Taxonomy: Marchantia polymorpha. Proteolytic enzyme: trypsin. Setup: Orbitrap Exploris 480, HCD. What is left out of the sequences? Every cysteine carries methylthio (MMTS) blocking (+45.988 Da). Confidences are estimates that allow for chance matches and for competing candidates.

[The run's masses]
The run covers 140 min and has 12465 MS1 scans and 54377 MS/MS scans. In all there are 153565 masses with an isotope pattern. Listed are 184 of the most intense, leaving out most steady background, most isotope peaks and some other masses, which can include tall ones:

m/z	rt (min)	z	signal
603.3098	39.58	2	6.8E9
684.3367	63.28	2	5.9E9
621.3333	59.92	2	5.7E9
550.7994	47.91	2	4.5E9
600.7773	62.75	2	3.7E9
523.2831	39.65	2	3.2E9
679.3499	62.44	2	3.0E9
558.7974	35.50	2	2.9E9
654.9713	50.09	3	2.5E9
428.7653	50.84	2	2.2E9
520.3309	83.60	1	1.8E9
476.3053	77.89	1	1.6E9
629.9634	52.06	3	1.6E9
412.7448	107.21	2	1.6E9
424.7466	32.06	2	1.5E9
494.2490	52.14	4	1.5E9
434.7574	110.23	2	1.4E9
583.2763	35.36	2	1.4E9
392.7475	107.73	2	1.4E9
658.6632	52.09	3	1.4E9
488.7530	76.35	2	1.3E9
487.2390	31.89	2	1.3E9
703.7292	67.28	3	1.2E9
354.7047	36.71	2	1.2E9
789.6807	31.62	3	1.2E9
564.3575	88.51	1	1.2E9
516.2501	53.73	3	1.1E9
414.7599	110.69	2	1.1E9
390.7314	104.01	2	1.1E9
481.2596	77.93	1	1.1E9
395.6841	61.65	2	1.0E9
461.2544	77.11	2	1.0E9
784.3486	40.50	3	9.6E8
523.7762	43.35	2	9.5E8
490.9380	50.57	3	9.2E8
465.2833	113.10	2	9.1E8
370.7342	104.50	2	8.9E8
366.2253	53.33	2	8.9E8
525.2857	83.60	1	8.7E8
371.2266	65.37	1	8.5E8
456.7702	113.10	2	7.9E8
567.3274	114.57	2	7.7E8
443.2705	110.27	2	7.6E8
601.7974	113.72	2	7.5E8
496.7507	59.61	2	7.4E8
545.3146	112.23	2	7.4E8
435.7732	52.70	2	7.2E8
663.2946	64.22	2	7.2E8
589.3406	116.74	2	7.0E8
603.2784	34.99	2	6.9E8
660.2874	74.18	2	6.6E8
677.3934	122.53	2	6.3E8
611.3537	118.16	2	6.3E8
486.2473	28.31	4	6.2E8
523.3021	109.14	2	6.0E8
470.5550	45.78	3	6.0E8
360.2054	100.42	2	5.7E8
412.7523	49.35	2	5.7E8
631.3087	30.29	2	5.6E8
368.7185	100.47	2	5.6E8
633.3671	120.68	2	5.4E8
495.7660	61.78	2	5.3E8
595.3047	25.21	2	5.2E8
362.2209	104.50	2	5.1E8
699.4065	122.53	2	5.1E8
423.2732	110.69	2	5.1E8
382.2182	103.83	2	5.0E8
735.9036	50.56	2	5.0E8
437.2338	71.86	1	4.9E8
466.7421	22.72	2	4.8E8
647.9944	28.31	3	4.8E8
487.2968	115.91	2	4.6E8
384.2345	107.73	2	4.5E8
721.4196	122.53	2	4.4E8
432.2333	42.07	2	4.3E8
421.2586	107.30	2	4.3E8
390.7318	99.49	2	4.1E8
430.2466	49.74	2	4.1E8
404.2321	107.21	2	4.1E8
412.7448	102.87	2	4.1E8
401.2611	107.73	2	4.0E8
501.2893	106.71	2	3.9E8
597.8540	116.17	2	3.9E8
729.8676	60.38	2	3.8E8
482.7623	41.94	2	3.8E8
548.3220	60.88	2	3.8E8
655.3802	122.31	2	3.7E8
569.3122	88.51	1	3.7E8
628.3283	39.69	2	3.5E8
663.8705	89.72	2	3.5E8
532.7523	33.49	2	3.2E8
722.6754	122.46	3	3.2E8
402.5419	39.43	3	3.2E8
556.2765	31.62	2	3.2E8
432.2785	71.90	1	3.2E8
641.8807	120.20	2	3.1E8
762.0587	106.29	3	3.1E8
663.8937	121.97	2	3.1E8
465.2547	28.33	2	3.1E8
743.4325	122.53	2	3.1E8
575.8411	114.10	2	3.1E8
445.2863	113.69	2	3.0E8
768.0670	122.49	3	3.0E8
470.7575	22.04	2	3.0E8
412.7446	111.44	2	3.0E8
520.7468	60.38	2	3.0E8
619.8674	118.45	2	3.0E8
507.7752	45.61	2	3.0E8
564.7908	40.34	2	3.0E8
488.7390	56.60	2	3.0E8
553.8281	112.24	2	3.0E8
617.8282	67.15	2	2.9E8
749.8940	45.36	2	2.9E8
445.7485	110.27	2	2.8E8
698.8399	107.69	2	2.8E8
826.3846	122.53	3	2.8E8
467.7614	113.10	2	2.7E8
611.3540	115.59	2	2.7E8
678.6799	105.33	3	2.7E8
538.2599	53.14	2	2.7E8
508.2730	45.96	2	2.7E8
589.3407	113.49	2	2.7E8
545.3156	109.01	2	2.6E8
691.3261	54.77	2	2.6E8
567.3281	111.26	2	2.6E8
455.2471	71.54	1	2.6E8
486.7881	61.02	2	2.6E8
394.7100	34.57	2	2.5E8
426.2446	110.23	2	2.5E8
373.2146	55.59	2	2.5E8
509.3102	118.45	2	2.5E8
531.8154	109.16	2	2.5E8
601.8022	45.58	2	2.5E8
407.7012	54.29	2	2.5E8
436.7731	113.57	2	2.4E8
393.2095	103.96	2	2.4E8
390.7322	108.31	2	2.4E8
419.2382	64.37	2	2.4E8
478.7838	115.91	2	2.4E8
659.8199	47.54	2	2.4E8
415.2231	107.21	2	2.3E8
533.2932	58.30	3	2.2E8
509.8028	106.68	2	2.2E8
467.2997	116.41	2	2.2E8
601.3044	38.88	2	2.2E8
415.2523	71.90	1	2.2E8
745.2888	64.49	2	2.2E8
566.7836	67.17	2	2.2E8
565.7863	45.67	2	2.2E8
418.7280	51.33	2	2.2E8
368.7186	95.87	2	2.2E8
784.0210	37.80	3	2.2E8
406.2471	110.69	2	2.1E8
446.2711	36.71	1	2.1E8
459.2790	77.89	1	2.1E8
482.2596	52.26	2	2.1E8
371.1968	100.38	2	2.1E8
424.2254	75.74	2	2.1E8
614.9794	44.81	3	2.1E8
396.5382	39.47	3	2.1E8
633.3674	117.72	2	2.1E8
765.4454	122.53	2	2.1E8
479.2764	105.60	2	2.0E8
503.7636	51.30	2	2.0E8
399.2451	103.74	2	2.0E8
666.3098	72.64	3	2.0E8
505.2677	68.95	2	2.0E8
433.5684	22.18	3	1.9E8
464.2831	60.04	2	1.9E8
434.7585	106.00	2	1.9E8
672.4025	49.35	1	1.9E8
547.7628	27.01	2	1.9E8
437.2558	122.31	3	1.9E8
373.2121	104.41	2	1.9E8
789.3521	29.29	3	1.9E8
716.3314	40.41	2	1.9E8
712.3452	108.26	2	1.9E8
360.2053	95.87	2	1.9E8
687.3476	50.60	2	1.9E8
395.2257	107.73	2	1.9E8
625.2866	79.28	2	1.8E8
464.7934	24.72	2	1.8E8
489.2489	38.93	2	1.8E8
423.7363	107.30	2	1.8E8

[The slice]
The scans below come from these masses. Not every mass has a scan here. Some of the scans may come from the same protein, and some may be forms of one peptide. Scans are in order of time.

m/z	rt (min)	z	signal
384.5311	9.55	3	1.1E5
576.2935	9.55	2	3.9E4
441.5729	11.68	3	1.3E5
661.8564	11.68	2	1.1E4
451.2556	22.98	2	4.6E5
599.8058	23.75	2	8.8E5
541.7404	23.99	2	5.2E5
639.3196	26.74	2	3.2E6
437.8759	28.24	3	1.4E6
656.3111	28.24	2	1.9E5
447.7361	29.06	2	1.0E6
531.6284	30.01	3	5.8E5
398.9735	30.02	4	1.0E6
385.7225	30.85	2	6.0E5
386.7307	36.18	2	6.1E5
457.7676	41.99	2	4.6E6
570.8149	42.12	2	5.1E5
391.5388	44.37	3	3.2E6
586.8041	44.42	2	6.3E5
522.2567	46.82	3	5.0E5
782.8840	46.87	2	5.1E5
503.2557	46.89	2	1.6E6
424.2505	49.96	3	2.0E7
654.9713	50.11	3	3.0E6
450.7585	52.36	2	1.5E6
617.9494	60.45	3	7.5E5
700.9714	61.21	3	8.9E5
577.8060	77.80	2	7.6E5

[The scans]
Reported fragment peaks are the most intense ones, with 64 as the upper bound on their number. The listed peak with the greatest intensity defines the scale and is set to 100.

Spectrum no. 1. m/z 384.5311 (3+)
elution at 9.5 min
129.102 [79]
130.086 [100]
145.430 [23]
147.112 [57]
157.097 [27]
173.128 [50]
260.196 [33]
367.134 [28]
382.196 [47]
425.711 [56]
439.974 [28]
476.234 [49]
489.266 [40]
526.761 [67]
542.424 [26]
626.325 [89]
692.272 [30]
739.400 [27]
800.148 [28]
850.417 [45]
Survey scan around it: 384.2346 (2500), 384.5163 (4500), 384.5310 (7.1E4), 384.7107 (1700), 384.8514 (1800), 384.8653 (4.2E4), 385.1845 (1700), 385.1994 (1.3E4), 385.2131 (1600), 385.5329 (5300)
Assigned peaks: y1 +K 147.11; y2 +L 260.20; y4 +DN 489.27; y5 +H 626.33; y6^2 +H 382.20; y7 +S 850.42; y7^2 425.71; y8^2 +T 476.23; y9^2 +T 526.76; y1-H2O 129.10; y1-NH3 130.09; a2 173.13; int HDN 367.13
Candidate peptides:
1) VTTSHHDNLK - 99%
From: PHD-type domain-containing protein (Mp_1g01670, A0AAF6AKG2)

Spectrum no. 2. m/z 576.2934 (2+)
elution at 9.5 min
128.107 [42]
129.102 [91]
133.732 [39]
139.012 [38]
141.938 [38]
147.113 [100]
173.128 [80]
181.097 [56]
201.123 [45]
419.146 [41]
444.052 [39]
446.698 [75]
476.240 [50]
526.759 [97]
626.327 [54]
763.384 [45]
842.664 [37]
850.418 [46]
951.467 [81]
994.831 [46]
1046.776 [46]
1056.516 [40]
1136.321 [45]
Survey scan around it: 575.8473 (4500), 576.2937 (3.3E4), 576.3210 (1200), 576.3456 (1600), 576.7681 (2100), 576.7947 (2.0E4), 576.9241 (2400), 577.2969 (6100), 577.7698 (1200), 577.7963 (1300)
Same neutral mass as scan 1, at another charge and at about the same time. The peaks in common include that scan's y1, y5, y7, y8^2 and y9^2.
Assigned peaks: y1 +K 147.11; y5 626.33; y6 +H 763.38; y7 +S 850.42; y8 +T 951.47; y8^2 476.24; y9^2 +T 526.76; b2 +VT 201.12; b8^2 446.70; y1-H2O 129.10; a2 173.13
Candidate peptides:
1) VTTSHHDNLK - 99%
From: PHD-type domain-containing protein (Mp_1g01670, A0AAF6AKG2)

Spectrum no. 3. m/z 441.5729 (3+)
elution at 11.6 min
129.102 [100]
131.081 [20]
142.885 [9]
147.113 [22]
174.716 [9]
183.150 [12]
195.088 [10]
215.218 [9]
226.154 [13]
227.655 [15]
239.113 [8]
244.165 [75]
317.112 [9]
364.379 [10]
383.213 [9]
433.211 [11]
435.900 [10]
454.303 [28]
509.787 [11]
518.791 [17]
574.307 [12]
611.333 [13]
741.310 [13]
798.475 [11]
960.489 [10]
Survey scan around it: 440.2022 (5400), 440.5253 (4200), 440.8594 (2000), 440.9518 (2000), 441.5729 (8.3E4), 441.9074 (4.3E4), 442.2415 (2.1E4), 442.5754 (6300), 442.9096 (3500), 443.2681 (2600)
Assigned peaks: y1 +K 147.11; y2 +P 244.17; y4 +PL 454.30; y4^2 227.66; y7 +SEK 798.48; y9^2 +HT 518.79; y11^2 +GQ 611.33; b7 741.31; y1-H2O 129.10; y2-H2O 226.15; y9-H2O^2 509.79; y10-NH3^2 574.31; a2 131.08; parent-NH3^3 435.90; int HT 239.11
Candidate peptides:
1) TGQHTSEKPLPK - 99%
From: CHORD domain-containing protein (AXG93_4548s1210, A0A176W9T2)

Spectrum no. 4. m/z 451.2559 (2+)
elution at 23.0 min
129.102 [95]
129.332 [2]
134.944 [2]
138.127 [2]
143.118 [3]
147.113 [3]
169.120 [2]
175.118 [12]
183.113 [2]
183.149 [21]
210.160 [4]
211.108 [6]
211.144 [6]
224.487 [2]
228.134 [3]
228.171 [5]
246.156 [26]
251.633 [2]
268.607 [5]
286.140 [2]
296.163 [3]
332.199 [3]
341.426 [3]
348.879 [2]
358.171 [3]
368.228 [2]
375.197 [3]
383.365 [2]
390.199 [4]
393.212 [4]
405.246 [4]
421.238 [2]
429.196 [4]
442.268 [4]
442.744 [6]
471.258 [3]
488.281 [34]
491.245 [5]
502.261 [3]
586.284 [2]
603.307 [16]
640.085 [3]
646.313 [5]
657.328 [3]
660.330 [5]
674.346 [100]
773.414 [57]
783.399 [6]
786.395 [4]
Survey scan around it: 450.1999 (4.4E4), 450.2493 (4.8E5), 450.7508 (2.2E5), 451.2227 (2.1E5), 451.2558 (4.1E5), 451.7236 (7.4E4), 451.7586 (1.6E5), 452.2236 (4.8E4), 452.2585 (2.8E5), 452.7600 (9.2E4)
Assigned peaks: y1 +R 175.12; y2 +A 246.16; y3 +E 375.20; y4 +L 488.28; y5 +D 603.31; y6 +A 674.35; y7 +V 773.41; b2 +KV 228.17; y3-NH3 358.17; y4-NH3 471.26; y5-NH3 586.28; b2-H2O 210.16; b2-NH3 211.14; parent-NH3^2 442.74; int VAD 286.14; int ADLE 429.20
Candidate peptides:
1) KVADLEAR - 99%
From: Uncharacterized protein (AXG93_1617s1170, A0A176W8E3)

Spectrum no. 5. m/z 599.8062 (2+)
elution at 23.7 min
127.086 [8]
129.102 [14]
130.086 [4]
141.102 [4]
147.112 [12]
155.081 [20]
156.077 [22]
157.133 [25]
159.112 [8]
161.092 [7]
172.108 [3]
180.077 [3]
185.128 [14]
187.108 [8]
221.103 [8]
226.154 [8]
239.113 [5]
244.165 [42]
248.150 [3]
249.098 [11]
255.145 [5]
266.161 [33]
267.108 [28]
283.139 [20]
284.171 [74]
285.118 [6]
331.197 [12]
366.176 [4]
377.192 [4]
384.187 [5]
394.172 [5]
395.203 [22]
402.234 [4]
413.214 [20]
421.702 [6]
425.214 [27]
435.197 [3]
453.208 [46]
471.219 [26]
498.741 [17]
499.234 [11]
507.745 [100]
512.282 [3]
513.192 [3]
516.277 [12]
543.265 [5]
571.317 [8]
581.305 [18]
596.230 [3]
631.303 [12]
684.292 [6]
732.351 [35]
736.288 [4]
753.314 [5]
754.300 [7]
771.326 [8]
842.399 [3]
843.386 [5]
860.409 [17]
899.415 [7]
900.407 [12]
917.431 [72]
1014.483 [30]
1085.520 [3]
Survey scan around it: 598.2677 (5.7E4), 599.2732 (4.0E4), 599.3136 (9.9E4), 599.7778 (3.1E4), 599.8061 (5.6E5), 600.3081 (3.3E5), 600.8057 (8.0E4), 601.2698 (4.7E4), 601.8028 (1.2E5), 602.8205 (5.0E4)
Assigned peaks: y1 +K 147.11; y2 +P 244.17; y3 +S 331.20; y4 +A 402.23; y5 +N 516.28; y6 +D 631.30; y7 +T 732.35; y8 +Q 860.41; y9 +G 917.43; y10 +P 1014.48; y10^2 507.75; y11 +A 1085.52; y11^2 543.27; b2 +IA 185.13; y1-H2O 129.10; y1-NH3 130.09; y2-H2O 226.15; y8-H2O 842.40; y8-NH3 843.39; y8-H2O^2 421.70; y9-H2O 899.42; y9-NH3 900.41; y10-H2O^2 498.74; y10-NH3^2 499.23; a2 157.13; int PG-CO 127.09; int PG 155.08; int PGQ 283.14; int PGQT 384.19
Candidate peptides:
1) IAPGQTDNASPK - 99%
From: Uncharacterized protein (AXG93_1617s1170, A0A176W8E3)

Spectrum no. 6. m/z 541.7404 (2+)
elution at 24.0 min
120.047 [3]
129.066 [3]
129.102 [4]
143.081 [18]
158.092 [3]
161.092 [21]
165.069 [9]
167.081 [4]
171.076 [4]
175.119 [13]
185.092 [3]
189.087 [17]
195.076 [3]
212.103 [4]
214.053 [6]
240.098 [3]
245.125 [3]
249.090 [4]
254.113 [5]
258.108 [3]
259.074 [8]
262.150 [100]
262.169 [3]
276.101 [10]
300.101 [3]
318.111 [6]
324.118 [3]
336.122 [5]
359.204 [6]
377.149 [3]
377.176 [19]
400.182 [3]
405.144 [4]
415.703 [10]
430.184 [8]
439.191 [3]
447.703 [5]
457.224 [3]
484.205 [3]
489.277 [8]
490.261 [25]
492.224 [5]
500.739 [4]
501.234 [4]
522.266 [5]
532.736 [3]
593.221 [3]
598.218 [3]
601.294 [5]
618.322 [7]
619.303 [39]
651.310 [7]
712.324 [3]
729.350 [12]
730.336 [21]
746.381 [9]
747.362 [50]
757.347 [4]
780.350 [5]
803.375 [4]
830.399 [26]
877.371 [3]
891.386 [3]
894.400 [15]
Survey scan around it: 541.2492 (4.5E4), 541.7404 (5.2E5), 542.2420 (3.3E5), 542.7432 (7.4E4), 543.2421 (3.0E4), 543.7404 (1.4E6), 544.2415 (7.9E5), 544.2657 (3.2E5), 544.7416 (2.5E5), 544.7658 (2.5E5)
Assigned peaks: y1 +R 175.12; y2 +S 262.15; y3 +P 359.20; y4 +Y 522.27; y5 +E 651.31; y6 +E 780.35; y1-NH3 158.09; y2-NH3 245.13; y7-NH3 891.39; parent-H2O^2 532.74
Candidate peptides:
1) SSQEEYPSR - 99%
From: BAT2 N-terminal domain-containing protein (AXG93_4291s1000, A0A176VQG3)

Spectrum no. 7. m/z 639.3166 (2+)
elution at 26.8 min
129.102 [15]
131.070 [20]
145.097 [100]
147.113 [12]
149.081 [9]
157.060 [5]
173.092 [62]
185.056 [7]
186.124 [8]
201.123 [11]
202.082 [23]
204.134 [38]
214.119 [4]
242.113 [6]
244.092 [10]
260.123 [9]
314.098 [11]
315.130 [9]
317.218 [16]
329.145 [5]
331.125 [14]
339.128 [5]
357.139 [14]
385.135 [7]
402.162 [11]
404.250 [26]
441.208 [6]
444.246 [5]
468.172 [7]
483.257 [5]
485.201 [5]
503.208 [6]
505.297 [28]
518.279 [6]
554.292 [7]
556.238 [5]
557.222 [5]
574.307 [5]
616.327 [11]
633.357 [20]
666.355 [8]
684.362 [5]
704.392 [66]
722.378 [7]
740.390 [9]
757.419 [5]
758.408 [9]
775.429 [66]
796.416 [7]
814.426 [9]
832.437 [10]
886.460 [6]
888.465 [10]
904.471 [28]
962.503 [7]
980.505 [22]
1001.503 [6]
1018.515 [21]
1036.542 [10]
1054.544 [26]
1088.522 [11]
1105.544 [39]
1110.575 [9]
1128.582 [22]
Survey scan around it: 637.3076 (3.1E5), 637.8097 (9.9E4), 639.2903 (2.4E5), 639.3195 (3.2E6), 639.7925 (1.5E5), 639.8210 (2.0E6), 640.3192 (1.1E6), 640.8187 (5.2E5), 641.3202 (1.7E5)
Assigned peaks: y1 +K 147.11; y2 +G 204.13; y3 +I 317.22; y4 +S 404.25; y5 +T 505.30; y6 +Q 633.36; y7 +A 704.39; y8 +A 775.43; y9 +E 904.47; y10 +N 1018.52; y11 +S 1105.54; b2 +TA 173.09; b3 +S 260.12; b5 +NE 503.21; y1-H2O 129.10; y2-H2O 186.12; y6-NH3 616.33; y8-H2O 757.42; y8-NH3 758.41; y9-H2O 886.46; y11-NH3 1088.52; b3-H2O 242.11; b4-NH3 357.14; b5-H2O 485.20; b6-H2O 556.24; b6-NH3 557.22; a2 145.10; int SI 201.12; int SN 202.08; int NE 244.09; int NEA 315.13; int SNE 331.13; int ASNE 402.16
Candidate peptides:
1) TASNEAAQTSIGK - 99%
From: eIF-4F 25 kDa subunit (AXG93_3016s1100, A0A176WBP8)

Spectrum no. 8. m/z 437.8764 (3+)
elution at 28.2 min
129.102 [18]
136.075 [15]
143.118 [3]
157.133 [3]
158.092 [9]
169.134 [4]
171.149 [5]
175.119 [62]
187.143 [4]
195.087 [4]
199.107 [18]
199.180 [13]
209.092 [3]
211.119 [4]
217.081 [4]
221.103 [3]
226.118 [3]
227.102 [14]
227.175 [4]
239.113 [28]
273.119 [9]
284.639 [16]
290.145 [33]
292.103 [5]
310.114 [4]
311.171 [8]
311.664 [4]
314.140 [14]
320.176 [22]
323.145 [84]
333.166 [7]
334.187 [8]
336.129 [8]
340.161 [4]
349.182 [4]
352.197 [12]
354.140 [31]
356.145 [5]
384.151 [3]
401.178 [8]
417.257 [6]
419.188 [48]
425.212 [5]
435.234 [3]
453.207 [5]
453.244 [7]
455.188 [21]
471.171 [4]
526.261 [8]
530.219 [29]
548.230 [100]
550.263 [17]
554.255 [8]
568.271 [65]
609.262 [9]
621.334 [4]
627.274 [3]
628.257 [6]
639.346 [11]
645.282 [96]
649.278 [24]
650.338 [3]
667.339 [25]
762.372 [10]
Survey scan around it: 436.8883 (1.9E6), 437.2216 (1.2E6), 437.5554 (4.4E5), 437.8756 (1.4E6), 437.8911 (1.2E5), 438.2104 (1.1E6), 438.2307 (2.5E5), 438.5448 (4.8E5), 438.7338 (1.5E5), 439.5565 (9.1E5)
Assigned peaks: y1 +R 175.12; y2 +D 290.15; y3 +E 419.19; y4 +E 548.23; y5 +P 645.28; y5^2 323.15; b3 +LTH 352.20; b4 +T 453.24; b5 +D 568.27; b5^2 284.64; b6 +V 667.34; y1-NH3 158.09; y2-NH3 273.12; y3-H2O 401.18; y4-H2O 530.22; y5-H2O 627.27; y5-NH3 628.26; y5-H2O^2 314.14; b3-H2O 334.19; b4-H2O 435.23; b5-H2O 550.26; a2 187.14; a6 639.35; int PE-CO 199.11; int PE-H2O 209.09; int TH-CO 211.12; int TD 217.08; int TH-H2O 221.10; int PE 227.10; int TH 239.11; int HTD-H2O 336.13; int THT 340.16; int HTD 354.14; int PEE 356.15; int HTDV 453.21; int THTD 455.19; int PEED 471.17
Candidate peptides:
1) LTHTDVPEEDR - 99%
From: Activator of Hsp90 ATPase AHSA1-like N-terminal domain-containing protein (AXG93_4022s1090, A0A176VZB0)

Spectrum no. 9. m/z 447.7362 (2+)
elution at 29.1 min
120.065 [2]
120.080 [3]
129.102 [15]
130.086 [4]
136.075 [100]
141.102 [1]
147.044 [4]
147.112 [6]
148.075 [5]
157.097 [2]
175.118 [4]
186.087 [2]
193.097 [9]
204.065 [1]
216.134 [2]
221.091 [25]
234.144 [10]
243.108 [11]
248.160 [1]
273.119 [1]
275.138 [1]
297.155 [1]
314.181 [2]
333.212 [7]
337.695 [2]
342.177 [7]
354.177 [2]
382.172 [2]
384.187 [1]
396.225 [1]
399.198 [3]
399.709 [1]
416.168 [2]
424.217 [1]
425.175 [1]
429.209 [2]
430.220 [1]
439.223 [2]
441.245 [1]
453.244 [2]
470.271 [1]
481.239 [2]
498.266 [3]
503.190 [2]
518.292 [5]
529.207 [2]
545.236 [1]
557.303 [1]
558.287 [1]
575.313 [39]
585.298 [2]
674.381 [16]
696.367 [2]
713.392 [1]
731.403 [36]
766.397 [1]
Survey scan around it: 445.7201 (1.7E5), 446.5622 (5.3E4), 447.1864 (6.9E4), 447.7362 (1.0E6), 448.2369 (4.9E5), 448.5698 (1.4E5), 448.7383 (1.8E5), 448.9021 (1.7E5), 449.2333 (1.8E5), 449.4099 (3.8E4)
Assigned peaks: y1 +K 147.11; y2 +S 234.14; y3 +V 333.21; y5 +GQ 518.29; y6 +G 575.31; y7 +V 674.38; y7^2 337.70; y8 +G 731.40; b2 +YG 221.09; y1-H2O 129.10; y1-NH3 130.09; y2-H2O 216.13; y6-H2O 557.30; y6-NH3 558.29; y8-H2O 713.39; b6-NH3 545.24; a2 193.10; parent-NH3^2 439.22; int GV 157.10; int GQ 186.09; int GGQ 243.11; int VGGQ 342.18; imm. Y 136.08
Candidate peptides:
1) YGVGGQVSK - 99%
From: Uncharacterized protein (AXG93_1617s1170, A0A176W8E3)

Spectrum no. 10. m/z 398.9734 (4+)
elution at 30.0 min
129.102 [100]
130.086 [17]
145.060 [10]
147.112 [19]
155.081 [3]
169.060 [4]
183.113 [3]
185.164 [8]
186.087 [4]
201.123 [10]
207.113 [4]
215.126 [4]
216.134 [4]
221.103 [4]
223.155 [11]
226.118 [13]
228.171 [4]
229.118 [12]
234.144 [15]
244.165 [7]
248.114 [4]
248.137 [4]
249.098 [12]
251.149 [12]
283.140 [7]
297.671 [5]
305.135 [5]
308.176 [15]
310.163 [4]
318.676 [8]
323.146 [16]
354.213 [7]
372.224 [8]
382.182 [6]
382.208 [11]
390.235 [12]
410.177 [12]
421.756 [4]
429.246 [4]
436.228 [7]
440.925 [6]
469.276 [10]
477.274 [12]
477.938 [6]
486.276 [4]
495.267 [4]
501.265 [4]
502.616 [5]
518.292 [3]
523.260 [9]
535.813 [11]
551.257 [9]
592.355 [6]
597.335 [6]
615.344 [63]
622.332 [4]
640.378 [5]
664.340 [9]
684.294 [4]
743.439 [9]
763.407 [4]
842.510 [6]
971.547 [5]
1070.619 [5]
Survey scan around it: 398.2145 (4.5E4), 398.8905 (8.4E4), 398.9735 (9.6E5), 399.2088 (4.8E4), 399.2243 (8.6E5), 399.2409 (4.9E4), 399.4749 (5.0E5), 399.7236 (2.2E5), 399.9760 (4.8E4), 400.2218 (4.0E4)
Assigned peaks: y1 +K 147.11; y2 +S 234.14; y4 +GV 390.24; y5 +Q 518.29; y6 +P 615.34; y6^2 308.18; y7 +K 743.44; y7^2 372.22; y8 +V 842.51; y8^2 421.76; y9 +E 971.55; y9^2 486.28; y10 +V 1070.62; y10^2 535.81; y11^2 +I 592.36; y12^3 +H 440.93; y14^3 +GQ 502.62; b2 +SG 145.06; b4 +QH 410.18; b5 +I 523.26; b6 +V 622.33; y1-H2O 129.10; y1-NH3 130.09; y2-H2O 216.13; y5-NH3 501.27; y6-H2O 597.34; y9-H2O^2 477.27; a4 382.18; a5 495.27; int GQ 186.09; int VE-CO 201.12; int HI-CO 223.16; int PQ 226.12; int VK 228.17; int VE 229.12; int HI 251.15; int PQG 283.14; int GQH 323.15; int KPQ 354.21; int PQGV 382.21; int GQHI 436.23
Candidate peptides:
1) SGQHIVEVKPQGVSK - 99%
From: Uncharacterized protein (AXG93_2145s1830, A0A176VZR0)

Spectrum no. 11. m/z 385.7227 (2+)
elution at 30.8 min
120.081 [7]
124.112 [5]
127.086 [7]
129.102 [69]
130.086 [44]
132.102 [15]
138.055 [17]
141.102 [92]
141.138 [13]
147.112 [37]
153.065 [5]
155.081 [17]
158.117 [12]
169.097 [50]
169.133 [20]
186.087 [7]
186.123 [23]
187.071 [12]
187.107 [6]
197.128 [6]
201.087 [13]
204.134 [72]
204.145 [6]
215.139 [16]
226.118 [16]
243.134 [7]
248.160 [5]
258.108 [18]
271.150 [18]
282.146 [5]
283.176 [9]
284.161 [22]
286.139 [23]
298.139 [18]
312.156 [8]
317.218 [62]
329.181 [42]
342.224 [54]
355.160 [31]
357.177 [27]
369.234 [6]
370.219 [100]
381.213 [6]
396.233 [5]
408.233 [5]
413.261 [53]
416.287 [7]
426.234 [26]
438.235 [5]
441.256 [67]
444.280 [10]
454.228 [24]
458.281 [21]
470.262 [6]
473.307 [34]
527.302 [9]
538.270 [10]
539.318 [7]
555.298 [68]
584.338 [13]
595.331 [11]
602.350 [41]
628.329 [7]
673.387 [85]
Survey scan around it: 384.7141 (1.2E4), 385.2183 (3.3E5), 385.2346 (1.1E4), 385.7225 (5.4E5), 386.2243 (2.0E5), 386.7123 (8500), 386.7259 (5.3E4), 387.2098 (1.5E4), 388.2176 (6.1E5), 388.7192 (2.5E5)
Assigned peaks: y1 +K 147.11; y2 +G 204.13; y3 +L 317.22; y4 +V 416.29; y5 +G 473.31; y6 +E 602.35; y7 +A 673.39; b2 +PA 169.10; b3 +E 298.14; b4 +G 355.16; b5 +V 454.23; y1-H2O 129.10; y1-NH3 130.09; y2-H2O 186.12; y2-NH3 187.11; y6-H2O 584.34; a2 141.10; a5 426.23; int AEG 258.11; int EGV 286.14; int AEGV 357.18
Candidate peptides:
1) PAEGVLGK - 99%
From: BAT2 N-terminal domain-containing protein (AXG93_4291s1000, A0A176VQG3)

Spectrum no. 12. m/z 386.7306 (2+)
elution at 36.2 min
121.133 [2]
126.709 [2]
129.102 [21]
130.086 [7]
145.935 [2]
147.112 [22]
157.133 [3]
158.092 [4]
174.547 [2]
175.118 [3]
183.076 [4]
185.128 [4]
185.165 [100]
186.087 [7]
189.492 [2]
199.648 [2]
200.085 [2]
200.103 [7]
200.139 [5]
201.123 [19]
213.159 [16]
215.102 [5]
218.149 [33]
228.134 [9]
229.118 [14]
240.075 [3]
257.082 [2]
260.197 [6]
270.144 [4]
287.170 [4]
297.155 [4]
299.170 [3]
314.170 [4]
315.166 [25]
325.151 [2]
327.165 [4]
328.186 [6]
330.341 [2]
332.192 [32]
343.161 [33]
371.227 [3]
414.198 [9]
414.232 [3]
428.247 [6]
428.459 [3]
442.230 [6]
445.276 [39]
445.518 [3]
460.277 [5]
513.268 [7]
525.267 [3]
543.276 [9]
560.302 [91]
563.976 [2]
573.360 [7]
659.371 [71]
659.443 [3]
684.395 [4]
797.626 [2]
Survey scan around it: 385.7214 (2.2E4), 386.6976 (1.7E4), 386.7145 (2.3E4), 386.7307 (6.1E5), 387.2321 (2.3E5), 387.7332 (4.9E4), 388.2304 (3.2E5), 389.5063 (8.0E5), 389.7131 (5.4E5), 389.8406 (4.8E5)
Assigned peaks: y1 +K 147.11; y2 +A 218.15; y3 +N 332.19; y4 +L 445.28; y5 +D 560.30; y6 +V 659.37; b2 +IV 213.16; b3 +D 328.19; y1-H2O 129.10; y1-NH3 130.09; y2-H2O 200.14; y2-NH3 201.12; y3-NH3 315.17; y4-NH3 428.25; y5-NH3 543.28; a2 185.17; int NA-CO 158.09; int NA 186.09; int VD 215.10; int LN 228.13; int DL 229.12; int LNA 299.17; int DLN 343.16; int DLNA 414.20; int VDLN 442.23
Candidate peptides:
1) IVDLNAK - 75%
2) IVDGQLK - 20%
From: CHORD domain-containing protein (AXG93_4548s1210, A0A176W9T2), if the peptide is right

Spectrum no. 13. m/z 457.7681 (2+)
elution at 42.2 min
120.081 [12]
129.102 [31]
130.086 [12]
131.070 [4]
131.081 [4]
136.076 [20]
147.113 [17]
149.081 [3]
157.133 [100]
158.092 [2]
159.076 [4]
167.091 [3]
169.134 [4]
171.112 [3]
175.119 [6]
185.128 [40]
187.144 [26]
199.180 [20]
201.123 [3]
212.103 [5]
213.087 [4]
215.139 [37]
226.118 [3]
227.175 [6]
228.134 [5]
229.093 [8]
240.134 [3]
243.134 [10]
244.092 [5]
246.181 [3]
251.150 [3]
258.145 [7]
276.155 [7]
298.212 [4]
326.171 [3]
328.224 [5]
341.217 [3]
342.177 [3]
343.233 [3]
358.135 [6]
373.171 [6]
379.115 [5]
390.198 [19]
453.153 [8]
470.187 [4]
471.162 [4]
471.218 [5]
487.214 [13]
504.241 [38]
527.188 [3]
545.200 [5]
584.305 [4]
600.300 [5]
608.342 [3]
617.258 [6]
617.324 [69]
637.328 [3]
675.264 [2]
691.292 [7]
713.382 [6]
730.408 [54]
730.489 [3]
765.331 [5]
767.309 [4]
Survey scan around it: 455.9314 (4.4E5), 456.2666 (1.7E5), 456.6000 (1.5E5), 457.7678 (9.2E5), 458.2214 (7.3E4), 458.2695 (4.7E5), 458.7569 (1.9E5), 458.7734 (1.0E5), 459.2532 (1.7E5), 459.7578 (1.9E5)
Assigned peaks: y1 +K 147.11; y2 +E 276.16; y3 +N 390.20; y4 +N 504.24; y5 +L 617.32; y6 +I 730.41; b2 +AL 185.13; b3 +I 298.21; y1-H2O 129.10; y1-NH3 130.09; y2-H2O 258.15; y3-NH3 373.17; y4-NH3 487.21; y5-NH3 600.30; y6-NH3 713.38; a2 157.13; int LI-CO 199.18; int LI 227.18; int LN 228.13; int NN 229.09; int NE 244.09; int ILN 341.22; int LNN 342.18; int NNE 358.14; int LNNE 471.22
Candidate peptides:
1) ALILNNEK - 99%
From: CRM domain-containing protein (AXG93_2752s1530, A0A176VTK8)

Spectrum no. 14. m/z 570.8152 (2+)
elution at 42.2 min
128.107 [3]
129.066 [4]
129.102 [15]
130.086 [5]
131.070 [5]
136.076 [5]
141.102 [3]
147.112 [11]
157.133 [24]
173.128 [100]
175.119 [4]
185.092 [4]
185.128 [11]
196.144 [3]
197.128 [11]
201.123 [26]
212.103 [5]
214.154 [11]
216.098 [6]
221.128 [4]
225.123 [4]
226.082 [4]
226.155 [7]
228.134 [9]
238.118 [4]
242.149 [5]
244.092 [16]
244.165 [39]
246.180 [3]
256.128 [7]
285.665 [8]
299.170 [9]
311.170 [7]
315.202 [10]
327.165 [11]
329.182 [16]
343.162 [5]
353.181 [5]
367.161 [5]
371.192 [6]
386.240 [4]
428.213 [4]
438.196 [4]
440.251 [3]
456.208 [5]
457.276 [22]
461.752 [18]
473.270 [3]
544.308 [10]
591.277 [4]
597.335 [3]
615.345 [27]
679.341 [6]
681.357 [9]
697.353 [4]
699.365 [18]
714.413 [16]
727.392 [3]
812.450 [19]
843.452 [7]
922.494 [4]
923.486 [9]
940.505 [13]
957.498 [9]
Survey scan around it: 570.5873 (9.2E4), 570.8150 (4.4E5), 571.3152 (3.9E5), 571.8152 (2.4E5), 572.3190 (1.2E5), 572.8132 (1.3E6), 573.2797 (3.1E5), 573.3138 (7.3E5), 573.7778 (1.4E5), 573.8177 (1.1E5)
Assigned peaks: y1 +K 147.11; y2 +P 244.17; y3 +A 315.20; y4 +A 386.24; y5 +S 473.27; y6^2 +P 285.67; y7 +E 699.37; y8 +I 812.45; y9 +Q 940.51; b2 +TV 201.12; b3 +Q 329.18; y1-H2O 129.10; y1-NH3 130.09; y2-H2O 226.16; y5-H2O^2 228.13; y7-H2O 681.36; y9-H2O 922.49; y9-NH3 923.49; y9-H2O^2 461.75; b3-H2O 311.17; a2 173.13; int PS 185.09; int QI-CO 214.15; int PSA-H2O 238.12; int QI 242.15; int PSA 256.13; int PSAA 327.17; int QIE-H2O 353.18; int QIE 371.19
Candidate peptides:
1) TVQIEPSAAPK - 99%
From: Synergin gamma C-terminal domain-containing protein (Mp_4g10430, A0AAF6B8G2)
Looks chimeric with: ALNEVASPNVK (2+), giving b2 185.13; y2 246.18; b3 299.17; b4 428.21; y4 457.28; y5 544.31; y6 615.35; y7 714.41; y8 843.45; y9 957.50

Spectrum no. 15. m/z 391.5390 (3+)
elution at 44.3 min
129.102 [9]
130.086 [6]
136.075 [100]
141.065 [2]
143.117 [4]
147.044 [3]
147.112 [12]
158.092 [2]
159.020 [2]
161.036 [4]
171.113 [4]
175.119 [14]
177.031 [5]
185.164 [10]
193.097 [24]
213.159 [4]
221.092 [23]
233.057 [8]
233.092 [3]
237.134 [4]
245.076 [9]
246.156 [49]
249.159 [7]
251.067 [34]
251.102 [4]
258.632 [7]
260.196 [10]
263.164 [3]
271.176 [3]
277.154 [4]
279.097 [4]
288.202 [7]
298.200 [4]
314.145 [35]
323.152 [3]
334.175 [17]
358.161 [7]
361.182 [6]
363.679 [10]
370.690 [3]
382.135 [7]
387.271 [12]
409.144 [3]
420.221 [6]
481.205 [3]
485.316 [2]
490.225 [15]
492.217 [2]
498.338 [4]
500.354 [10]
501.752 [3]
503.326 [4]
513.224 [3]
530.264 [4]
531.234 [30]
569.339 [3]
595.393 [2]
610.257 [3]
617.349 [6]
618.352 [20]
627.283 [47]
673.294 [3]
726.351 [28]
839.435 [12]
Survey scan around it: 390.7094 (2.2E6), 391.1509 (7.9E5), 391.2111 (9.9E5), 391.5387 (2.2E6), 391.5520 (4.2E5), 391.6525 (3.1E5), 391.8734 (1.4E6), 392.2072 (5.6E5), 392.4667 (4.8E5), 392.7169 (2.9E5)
Assigned peaks: y1 +R 175.12; y2 +A 246.16; y3 +D 361.18; y4 +E 490.23; y5 +H 627.28; y5^2 314.15; y6 +V 726.35; y6^2 363.68; y7 +L 839.44; y7^2 420.22; y8^2 +Y 501.75; y9^2 +G 530.26; b2 +IG 171.11; b3 +Y 334.18; y1-NH3 158.09; y5-NH3 610.26; a2 143.12; int LV-CO 185.16; int GY-CO 193.10; int LV 213.16; int GY 221.09; int VH 237.13; int ED 245.08; int YL-CO 249.16; int YL 277.15; int HED 382.14; int VHED 481.21; imm. Y 136.08
Candidate peptides:
1) IGYLVHEDAR - 99%
From: eIF-4F 25 kDa subunit (AXG93_3016s1100, A0A176WBP8)

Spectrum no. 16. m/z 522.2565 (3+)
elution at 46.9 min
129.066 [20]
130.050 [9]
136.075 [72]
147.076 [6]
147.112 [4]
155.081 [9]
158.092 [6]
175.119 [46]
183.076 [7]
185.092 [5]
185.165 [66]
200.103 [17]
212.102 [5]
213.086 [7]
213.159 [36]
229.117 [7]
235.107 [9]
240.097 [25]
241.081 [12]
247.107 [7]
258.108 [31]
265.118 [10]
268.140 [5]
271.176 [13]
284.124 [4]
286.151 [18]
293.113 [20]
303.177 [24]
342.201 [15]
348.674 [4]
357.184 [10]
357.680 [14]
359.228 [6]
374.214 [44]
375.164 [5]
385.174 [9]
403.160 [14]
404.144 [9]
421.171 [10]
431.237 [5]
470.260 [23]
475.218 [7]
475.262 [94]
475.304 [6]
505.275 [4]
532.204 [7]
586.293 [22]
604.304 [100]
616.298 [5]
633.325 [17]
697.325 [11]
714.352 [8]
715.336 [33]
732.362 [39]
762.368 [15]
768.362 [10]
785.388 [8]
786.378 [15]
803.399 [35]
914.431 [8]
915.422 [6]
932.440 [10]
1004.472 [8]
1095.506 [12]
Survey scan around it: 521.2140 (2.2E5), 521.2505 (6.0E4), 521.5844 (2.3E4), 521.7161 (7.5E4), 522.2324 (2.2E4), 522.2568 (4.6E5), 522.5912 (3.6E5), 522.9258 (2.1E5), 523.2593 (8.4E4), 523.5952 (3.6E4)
Assigned peaks: y1 +R 175.12; y2 +Q 303.18; y3 +A 374.21; y4 +T 475.26; y5 +E 604.30; y6 +Q 732.36; y7 +A 803.40; y8 +E 932.44; y9 +Y 1095.51; b2 +LV 213.16; b3 +E 342.20; b4 +Q 470.26; b5 +Y 633.33; b6 +E 762.37; y1-NH3 158.09; y2-NH3 286.15; y3-NH3 357.18; y5-H2O 586.29; y6-H2O 714.35; y6-NH3 715.34; y6-H2O^2 357.68; y7-H2O 785.39; y7-NH3 786.38; y8-H2O 914.43; y8-NH3 915.42; b5-NH3 616.30; a2 185.17; int AQ 200.10; int VE 229.12; int EQ-H2O 240.10; int EQ 258.11; int YE-CO 265.12; int YE 293.11; int EQY-H2O 403.16; int EQY 421.17; imm. Y 136.08
Candidate peptides:
1) LVEQYEAQETAQR - 99%
From: Uncharacterized protein (AXG93_1617s1170, A0A176W8E3)

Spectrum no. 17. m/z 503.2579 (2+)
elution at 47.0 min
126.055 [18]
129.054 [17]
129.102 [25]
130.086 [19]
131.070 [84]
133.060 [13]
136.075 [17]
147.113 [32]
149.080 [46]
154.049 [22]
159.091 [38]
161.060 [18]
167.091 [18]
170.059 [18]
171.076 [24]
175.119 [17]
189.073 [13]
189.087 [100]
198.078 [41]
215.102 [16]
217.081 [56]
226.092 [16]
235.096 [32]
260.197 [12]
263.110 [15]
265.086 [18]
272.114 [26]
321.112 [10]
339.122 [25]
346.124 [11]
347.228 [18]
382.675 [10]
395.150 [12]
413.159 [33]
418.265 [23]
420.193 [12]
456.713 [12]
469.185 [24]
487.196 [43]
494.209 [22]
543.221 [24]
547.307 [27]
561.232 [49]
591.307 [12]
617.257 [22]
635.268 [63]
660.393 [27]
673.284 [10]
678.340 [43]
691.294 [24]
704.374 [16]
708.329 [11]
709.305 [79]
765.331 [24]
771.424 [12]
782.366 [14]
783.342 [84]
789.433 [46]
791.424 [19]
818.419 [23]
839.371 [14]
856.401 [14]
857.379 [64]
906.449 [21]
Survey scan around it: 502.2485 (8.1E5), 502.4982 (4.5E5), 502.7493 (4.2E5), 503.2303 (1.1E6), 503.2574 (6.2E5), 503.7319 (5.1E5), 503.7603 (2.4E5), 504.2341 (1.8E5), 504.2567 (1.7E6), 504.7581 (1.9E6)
Assigned peaks: y1 +K 147.11; y2 +L 260.20; y3 +S 347.23; y4 +A 418.27; y5 +E 547.31; y6 +L 660.39; y7 +E 789.43; b2 +SE 217.08; b3 +E 346.12; y1-H2O 129.10; y1-NH3 130.09; y7-H2O 771.42; a2 189.09
Candidate peptides:
1) SEELEASLK - 99%
From: Major facilitator superfamily (MFS) profile domain-containing protein (Mp_6g14990, A0AAF6BS65)

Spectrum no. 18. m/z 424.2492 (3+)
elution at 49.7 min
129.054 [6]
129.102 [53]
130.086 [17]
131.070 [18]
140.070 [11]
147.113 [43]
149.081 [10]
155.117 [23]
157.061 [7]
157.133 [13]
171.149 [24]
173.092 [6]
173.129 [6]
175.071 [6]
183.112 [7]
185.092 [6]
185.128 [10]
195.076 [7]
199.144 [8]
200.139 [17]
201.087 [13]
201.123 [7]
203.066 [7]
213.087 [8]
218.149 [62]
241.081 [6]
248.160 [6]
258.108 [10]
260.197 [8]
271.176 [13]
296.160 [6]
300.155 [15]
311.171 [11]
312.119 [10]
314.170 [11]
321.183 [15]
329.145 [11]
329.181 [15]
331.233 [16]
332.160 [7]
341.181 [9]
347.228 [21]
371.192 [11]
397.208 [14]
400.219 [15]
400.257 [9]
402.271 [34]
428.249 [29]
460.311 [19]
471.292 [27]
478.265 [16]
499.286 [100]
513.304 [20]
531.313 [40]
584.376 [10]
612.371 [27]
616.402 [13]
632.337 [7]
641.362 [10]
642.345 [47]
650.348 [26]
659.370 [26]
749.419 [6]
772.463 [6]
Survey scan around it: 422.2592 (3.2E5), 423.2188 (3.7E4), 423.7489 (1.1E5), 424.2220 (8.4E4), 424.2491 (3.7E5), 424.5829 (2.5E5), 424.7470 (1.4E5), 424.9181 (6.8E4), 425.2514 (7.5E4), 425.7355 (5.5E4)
Assigned peaks: y1 +K 147.11; y2 +A 218.15; y3 +L 331.23; y4 +A 402.27; y5 +E 531.31; y6 +Q 659.37; b2 +KA 200.14; b3 +E 329.18; b4 +V 428.25; b5 +A 499.29; b6 +L 612.37; y1-H2O 129.10; y1-NH3 130.09; y2-NH3 201.12; y5-H2O 513.30; y6-H2O 641.36; y6-NH3 642.35; y6-H2O^2 321.18; b2-NH3 183.11; b3-H2O 311.17; a4 400.26; a5 471.29; a6 584.38; int AL-CO 157.13; int AE-CO 173.09; int AL 185.13; int AE 201.09; int QE 258.11; int EAL-H2O 296.16; int AEV 300.16; int EAL 314.17; int QEA 329.15; int LQE 371.19
Candidate peptides:
1) KAEVALQEALAK - 99%
From: Uncharacterized protein (AXG93_1617s1170, A0A176W8E3)

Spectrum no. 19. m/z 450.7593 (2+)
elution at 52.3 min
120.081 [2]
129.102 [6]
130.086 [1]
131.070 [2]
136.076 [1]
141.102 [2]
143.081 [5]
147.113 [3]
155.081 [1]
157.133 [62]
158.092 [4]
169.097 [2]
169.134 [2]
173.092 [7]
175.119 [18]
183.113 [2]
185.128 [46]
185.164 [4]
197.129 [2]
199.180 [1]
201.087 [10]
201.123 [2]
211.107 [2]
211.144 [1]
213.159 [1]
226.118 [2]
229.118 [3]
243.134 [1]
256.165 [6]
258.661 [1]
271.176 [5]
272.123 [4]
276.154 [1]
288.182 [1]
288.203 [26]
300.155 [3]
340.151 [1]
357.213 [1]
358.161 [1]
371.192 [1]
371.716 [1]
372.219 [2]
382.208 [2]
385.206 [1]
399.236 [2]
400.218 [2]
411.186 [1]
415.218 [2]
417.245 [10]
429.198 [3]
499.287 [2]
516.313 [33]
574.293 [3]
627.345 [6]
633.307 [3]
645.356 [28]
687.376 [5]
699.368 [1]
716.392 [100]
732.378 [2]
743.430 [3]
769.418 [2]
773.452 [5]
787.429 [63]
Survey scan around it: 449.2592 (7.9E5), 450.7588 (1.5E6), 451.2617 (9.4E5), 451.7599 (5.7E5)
Assigned peaks: y1 +R 175.12; y2 +L 288.20; y3 +E 417.25; y4 +V 516.31; y4^2 258.66; y5 +E 645.36; y6 +A 716.39; y7 +A 787.43; b2 +LA 185.13; b3 +A 256.17; b4 +E 385.21; y1-NH3 158.09; y2-NH3 271.18; y3-H2O 399.24; y3-NH3 400.22; y4-NH3 499.29; y5-H2O 627.35; y6-NH3 699.37; y7-H2O 769.42; a2 157.13; a4 357.21; int AA 143.08; int AE-CO 173.09; int AE 201.09; int EV-CO 201.12; int EV-H2O 211.11; int EV 229.12; int EL 243.13; int AAE 272.12; int AEV 300.16; int EVE-H2O 340.15; int EVE 358.16; int AAEV 371.19; int AEVE 429.20
Candidate peptides:
1) LAAEVELR - 99%
From: Uncharacterized protein (AXG93_1617s1170, A0A176W8E3)

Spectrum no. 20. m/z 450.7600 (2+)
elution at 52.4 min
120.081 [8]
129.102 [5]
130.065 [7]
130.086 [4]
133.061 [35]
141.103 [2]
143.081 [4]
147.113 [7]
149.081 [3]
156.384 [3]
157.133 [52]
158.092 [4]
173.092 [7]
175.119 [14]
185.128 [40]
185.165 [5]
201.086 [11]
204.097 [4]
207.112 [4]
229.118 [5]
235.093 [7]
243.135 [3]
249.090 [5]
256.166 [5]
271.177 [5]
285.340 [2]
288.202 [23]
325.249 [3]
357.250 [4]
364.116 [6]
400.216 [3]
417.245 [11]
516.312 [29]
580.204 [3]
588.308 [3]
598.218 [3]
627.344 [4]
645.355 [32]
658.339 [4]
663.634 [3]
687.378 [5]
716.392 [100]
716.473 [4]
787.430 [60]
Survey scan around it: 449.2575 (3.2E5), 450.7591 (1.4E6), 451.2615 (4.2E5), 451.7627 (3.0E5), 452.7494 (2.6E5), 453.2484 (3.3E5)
The same precursor as scan 19 and at about the same time. The peaks in common include that scan's b3, y1, y2, y3, y4, y5, y6 and y7.
Assigned peaks: y1 +R 175.12; y2 +L 288.20; y3 +E 417.25; y4 +V 516.31; y5 +E 645.36; y6 +A 716.39; y7 +A 787.43; b2 +LA 185.13; b3 +A 256.17; y1-NH3 158.09; y2-NH3 271.18; y3-NH3 400.22; y5-H2O 627.34; a2 157.13; int AA 143.08; int AE-CO 173.09; int AE 201.09; int EV 229.12; int EL 243.14
Candidate peptides:
1) LAAEVELR - 99%
From: Uncharacterized protein (AXG93_1617s1170, A0A176W8E3)

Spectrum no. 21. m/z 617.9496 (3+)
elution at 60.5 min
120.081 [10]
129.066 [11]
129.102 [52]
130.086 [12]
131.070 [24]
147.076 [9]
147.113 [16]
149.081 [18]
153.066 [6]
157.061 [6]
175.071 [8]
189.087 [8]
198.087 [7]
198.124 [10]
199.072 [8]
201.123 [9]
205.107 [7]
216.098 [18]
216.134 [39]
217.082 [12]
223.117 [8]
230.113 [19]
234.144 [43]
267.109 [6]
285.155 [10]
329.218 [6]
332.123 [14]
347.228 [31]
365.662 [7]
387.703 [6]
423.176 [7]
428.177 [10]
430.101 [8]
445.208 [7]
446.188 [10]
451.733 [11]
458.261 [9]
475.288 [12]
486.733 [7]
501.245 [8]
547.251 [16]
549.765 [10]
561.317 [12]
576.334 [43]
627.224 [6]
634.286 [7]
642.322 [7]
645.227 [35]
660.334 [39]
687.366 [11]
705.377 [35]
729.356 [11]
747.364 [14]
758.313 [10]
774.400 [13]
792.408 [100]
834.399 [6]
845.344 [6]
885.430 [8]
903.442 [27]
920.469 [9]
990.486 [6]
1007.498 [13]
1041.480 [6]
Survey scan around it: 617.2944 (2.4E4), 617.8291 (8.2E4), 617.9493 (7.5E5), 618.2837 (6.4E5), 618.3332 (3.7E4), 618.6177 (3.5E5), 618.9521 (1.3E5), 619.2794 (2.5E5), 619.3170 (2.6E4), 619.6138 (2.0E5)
Assigned peaks: y1 +K 147.11; y2 +S 234.14; y3 +L 347.23; y4 +Q 475.29; y5 +T 576.33; y6 +E 705.38; y7 +S 792.41; y8 +Q 920.47; y9 +S 1007.50; b2 +SK 216.13; b5 +S[Phospho]FD 645.23; b6 +L 758.31; b7 +S 845.34; b7^2 423.18; y1-H2O 129.10; y1-NH3 130.09; y3-H2O 329.22; y4-NH3 458.26; y6-H2O 687.37; y7-H2O 774.40; y7-H2O^2 387.70; y8-NH3 903.44; y8-H2O^2 451.73; b2-H2O 198.12; b3-H3PO4 285.16; b5-H3PO4 547.25; b6-H3PO4 660.33; b7-H3PO4 747.36; b8-H3PO4 834.40; int SS-CO 147.08; int SS-H2O 157.06; int SS 175.07; int SE-CO 189.09; int SQ-H2O 198.09; int SE-H2O 199.07; int LS 201.12; int SQ 216.10; int SE 217.08; int TQ 230.11; int S[Phospho]FD 430.10; int QSET 446.19; imm. F 120.08
Candidate peptides:
1) SKS[Phospho]FDLSSQSETQLSK - 55%
2) S[Phospho]KSFDLSSQSETQLSK - 45%
From: Uncharacterized protein (AXG93_1617s1170, A0A176W8E3)

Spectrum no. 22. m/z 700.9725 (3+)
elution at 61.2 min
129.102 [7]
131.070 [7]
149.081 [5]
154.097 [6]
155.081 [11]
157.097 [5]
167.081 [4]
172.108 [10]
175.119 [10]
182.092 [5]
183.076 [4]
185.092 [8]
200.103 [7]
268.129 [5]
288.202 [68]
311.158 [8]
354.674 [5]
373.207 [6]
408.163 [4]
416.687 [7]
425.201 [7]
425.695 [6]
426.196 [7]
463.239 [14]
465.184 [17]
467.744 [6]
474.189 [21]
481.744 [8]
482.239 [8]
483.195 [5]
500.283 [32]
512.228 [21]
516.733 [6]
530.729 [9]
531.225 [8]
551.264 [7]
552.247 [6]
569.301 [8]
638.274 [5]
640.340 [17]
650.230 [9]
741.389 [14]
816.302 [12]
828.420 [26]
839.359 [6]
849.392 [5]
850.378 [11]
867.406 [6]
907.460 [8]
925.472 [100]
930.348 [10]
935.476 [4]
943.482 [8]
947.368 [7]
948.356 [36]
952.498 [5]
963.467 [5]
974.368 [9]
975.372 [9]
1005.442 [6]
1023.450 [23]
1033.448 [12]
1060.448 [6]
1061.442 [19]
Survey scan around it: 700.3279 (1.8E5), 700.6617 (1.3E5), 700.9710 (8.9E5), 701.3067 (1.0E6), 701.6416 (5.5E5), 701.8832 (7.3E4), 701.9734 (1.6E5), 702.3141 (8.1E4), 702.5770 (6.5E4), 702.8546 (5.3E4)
Assigned peaks: no assignments
Candidate peptides: unassigned

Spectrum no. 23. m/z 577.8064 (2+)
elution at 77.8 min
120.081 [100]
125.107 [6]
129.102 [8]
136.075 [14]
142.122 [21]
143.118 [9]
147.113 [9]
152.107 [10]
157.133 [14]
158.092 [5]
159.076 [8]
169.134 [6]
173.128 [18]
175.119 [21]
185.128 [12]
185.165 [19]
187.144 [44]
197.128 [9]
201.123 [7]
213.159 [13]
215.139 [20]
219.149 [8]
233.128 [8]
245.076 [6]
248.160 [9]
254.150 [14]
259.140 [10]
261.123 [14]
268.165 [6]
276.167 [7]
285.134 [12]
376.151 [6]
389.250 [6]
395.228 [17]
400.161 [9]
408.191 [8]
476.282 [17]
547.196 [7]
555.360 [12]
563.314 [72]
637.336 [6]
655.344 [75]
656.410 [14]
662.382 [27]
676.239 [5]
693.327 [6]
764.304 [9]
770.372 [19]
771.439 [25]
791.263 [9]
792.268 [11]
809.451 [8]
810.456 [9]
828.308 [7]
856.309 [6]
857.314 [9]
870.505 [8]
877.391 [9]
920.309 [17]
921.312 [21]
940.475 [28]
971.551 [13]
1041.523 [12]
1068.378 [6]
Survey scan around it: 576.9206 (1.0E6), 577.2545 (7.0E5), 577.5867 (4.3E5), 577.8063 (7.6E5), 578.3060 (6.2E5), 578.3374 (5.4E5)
Assigned peaks: y1 +K 147.11; y2 +T 248.16; y3 +F 395.23; y5 +PY 655.34; y6 +D 770.37; y8 +GI 940.48; y9 +T 1041.52; b2 +LT 215.14; y1-H2O 129.10; y5-H2O 637.34; b2-H2O 197.13; b3-H2O 254.15; a2 187.14; int DPY 376.15; int PYF 408.19; imm. F 120.08; imm. Y 136.08
Candidate peptides:
1) LTGIDPYFTK - 99%
From: UDP-arabinopyranose mutase (AXG93_3217s1290, A0A176VXK0)
Looks chimeric with: HFDM[Oxidation]EDEFVSSITR (3+), giving y1 175.12; y2 276.17; b2 285.13; y3 389.25; b3 400.16; y4 476.28; b4 547.20; y5 563.31; y6 662.38; b5 676.24; b6 791.26; y7 809.45; b7 920.31

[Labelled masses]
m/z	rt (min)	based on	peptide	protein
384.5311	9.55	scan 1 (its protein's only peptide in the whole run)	VTTSHHDNLK	PHD-type domain-containing protein (A0AAF6AKG2) (rests on one peptide)
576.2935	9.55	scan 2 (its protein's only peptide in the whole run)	VTTSHHDNLK	PHD-type domain-containing protein (A0AAF6AKG2) (rests on one peptide)
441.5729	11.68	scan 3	TGQHTSEKPLPK	CHORD domain-containing protein (A0A176W9T2)
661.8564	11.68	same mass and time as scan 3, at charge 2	TGQHTSEKPLPK	CHORD domain-containing protein (A0A176W9T2)
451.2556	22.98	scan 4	KVADLEAR	Uncharacterized protein (A0A176W8E3)
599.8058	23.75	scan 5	IAPGQTDNASPK	Uncharacterized protein (A0A176W8E3)
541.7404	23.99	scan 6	SSQEEYPSR	BAT2 N-terminal domain-containing protein (A0A176VQG3)
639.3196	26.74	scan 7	TASNEAAQTSIGK	eIF-4F 25 kDa subunit (A0A176WBP8)
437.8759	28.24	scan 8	LTHTDVPEEDR	Activator of Hsp90 ATPase AHSA1-like N-terminal domain-containing protein (A0A176VZB0)
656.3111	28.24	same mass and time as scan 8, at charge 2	LTHTDVPEEDR	Activator of Hsp90 ATPase AHSA1-like N-terminal domain-containing protein (A0A176VZB0)
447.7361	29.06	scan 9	YGVGGQVSK	Uncharacterized protein (A0A176W8E3)
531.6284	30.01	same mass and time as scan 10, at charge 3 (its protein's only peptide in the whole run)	SGQHIVEVKPQGVSK	Uncharacterized protein (A0A176VZR0) (rests on one peptide)
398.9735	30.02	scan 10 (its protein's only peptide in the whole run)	SGQHIVEVKPQGVSK	Uncharacterized protein (A0A176VZR0) (rests on one peptide)
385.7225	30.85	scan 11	PAEGVLGK	BAT2 N-terminal domain-containing protein (A0A176VQG3)
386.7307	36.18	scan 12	IVDLNAK (uncertain)	CHORD domain-containing protein (A0A176W9T2), if the peptide is right
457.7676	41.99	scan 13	ALILNNEK	CRM domain-containing protein (A0A176VTK8)
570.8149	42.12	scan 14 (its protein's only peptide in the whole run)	TVQIEPSAAPK	Synergin gamma C-terminal domain-containing protein (A0AAF6B8G2) (rests on one peptide)
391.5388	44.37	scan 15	IGYLVHEDAR	eIF-4F 25 kDa subunit (A0A176WBP8)
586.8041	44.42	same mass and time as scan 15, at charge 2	IGYLVHEDAR	eIF-4F 25 kDa subunit (A0A176WBP8)
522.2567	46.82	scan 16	LVEQYEAQETAQR	Uncharacterized protein (A0A176W8E3)
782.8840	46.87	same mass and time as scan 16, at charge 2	LVEQYEAQETAQR	Uncharacterized protein (A0A176W8E3)
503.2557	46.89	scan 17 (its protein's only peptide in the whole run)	SEELEASLK	Major facilitator superfamily (MFS) profile domain-containing protein (A0AAF6BS65) (rests on one peptide)
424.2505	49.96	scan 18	KAEVALQEALAK	Uncharacterized protein (A0A176W8E3)
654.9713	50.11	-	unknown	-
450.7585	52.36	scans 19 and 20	LAAEVELR	Uncharacterized protein (A0A176W8E3)
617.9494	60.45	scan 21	SKS[Phospho]FDLSSQSETQLSK (site uncertain)	Uncharacterized protein (A0A176W8E3)
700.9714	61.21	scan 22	unknown	-
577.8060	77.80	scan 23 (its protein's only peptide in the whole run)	LTGIDPYFTK	UDP-arabinopyranose mutase (A0A176VXK0) (rests on one peptide)

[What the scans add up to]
- Scans 4, 5, 9, 16, 18, 19, 20 and 21: 7 peptides of Uncharacterized protein (AXG93_1617s1170, A0A176W8E3). These scans cover residues 137-148, 281-296, 305-316, 531-543, 606-621 and 1073-1081 of its 1155 residues.
- Scans 6 and 11: 2 peptides of BAT2 N-terminal domain-containing protein (AXG93_4291s1000, A0A176VQG3). These scans cover residues 948-956 and 1935-1942 of its 2921 residues.
- Scans 7 and 15: 2 peptides of eIF-4F 25 kDa subunit (AXG93_3016s1100, A0A176WBP8). These scans cover residues 248-260 and 272-281 of its 293 residues.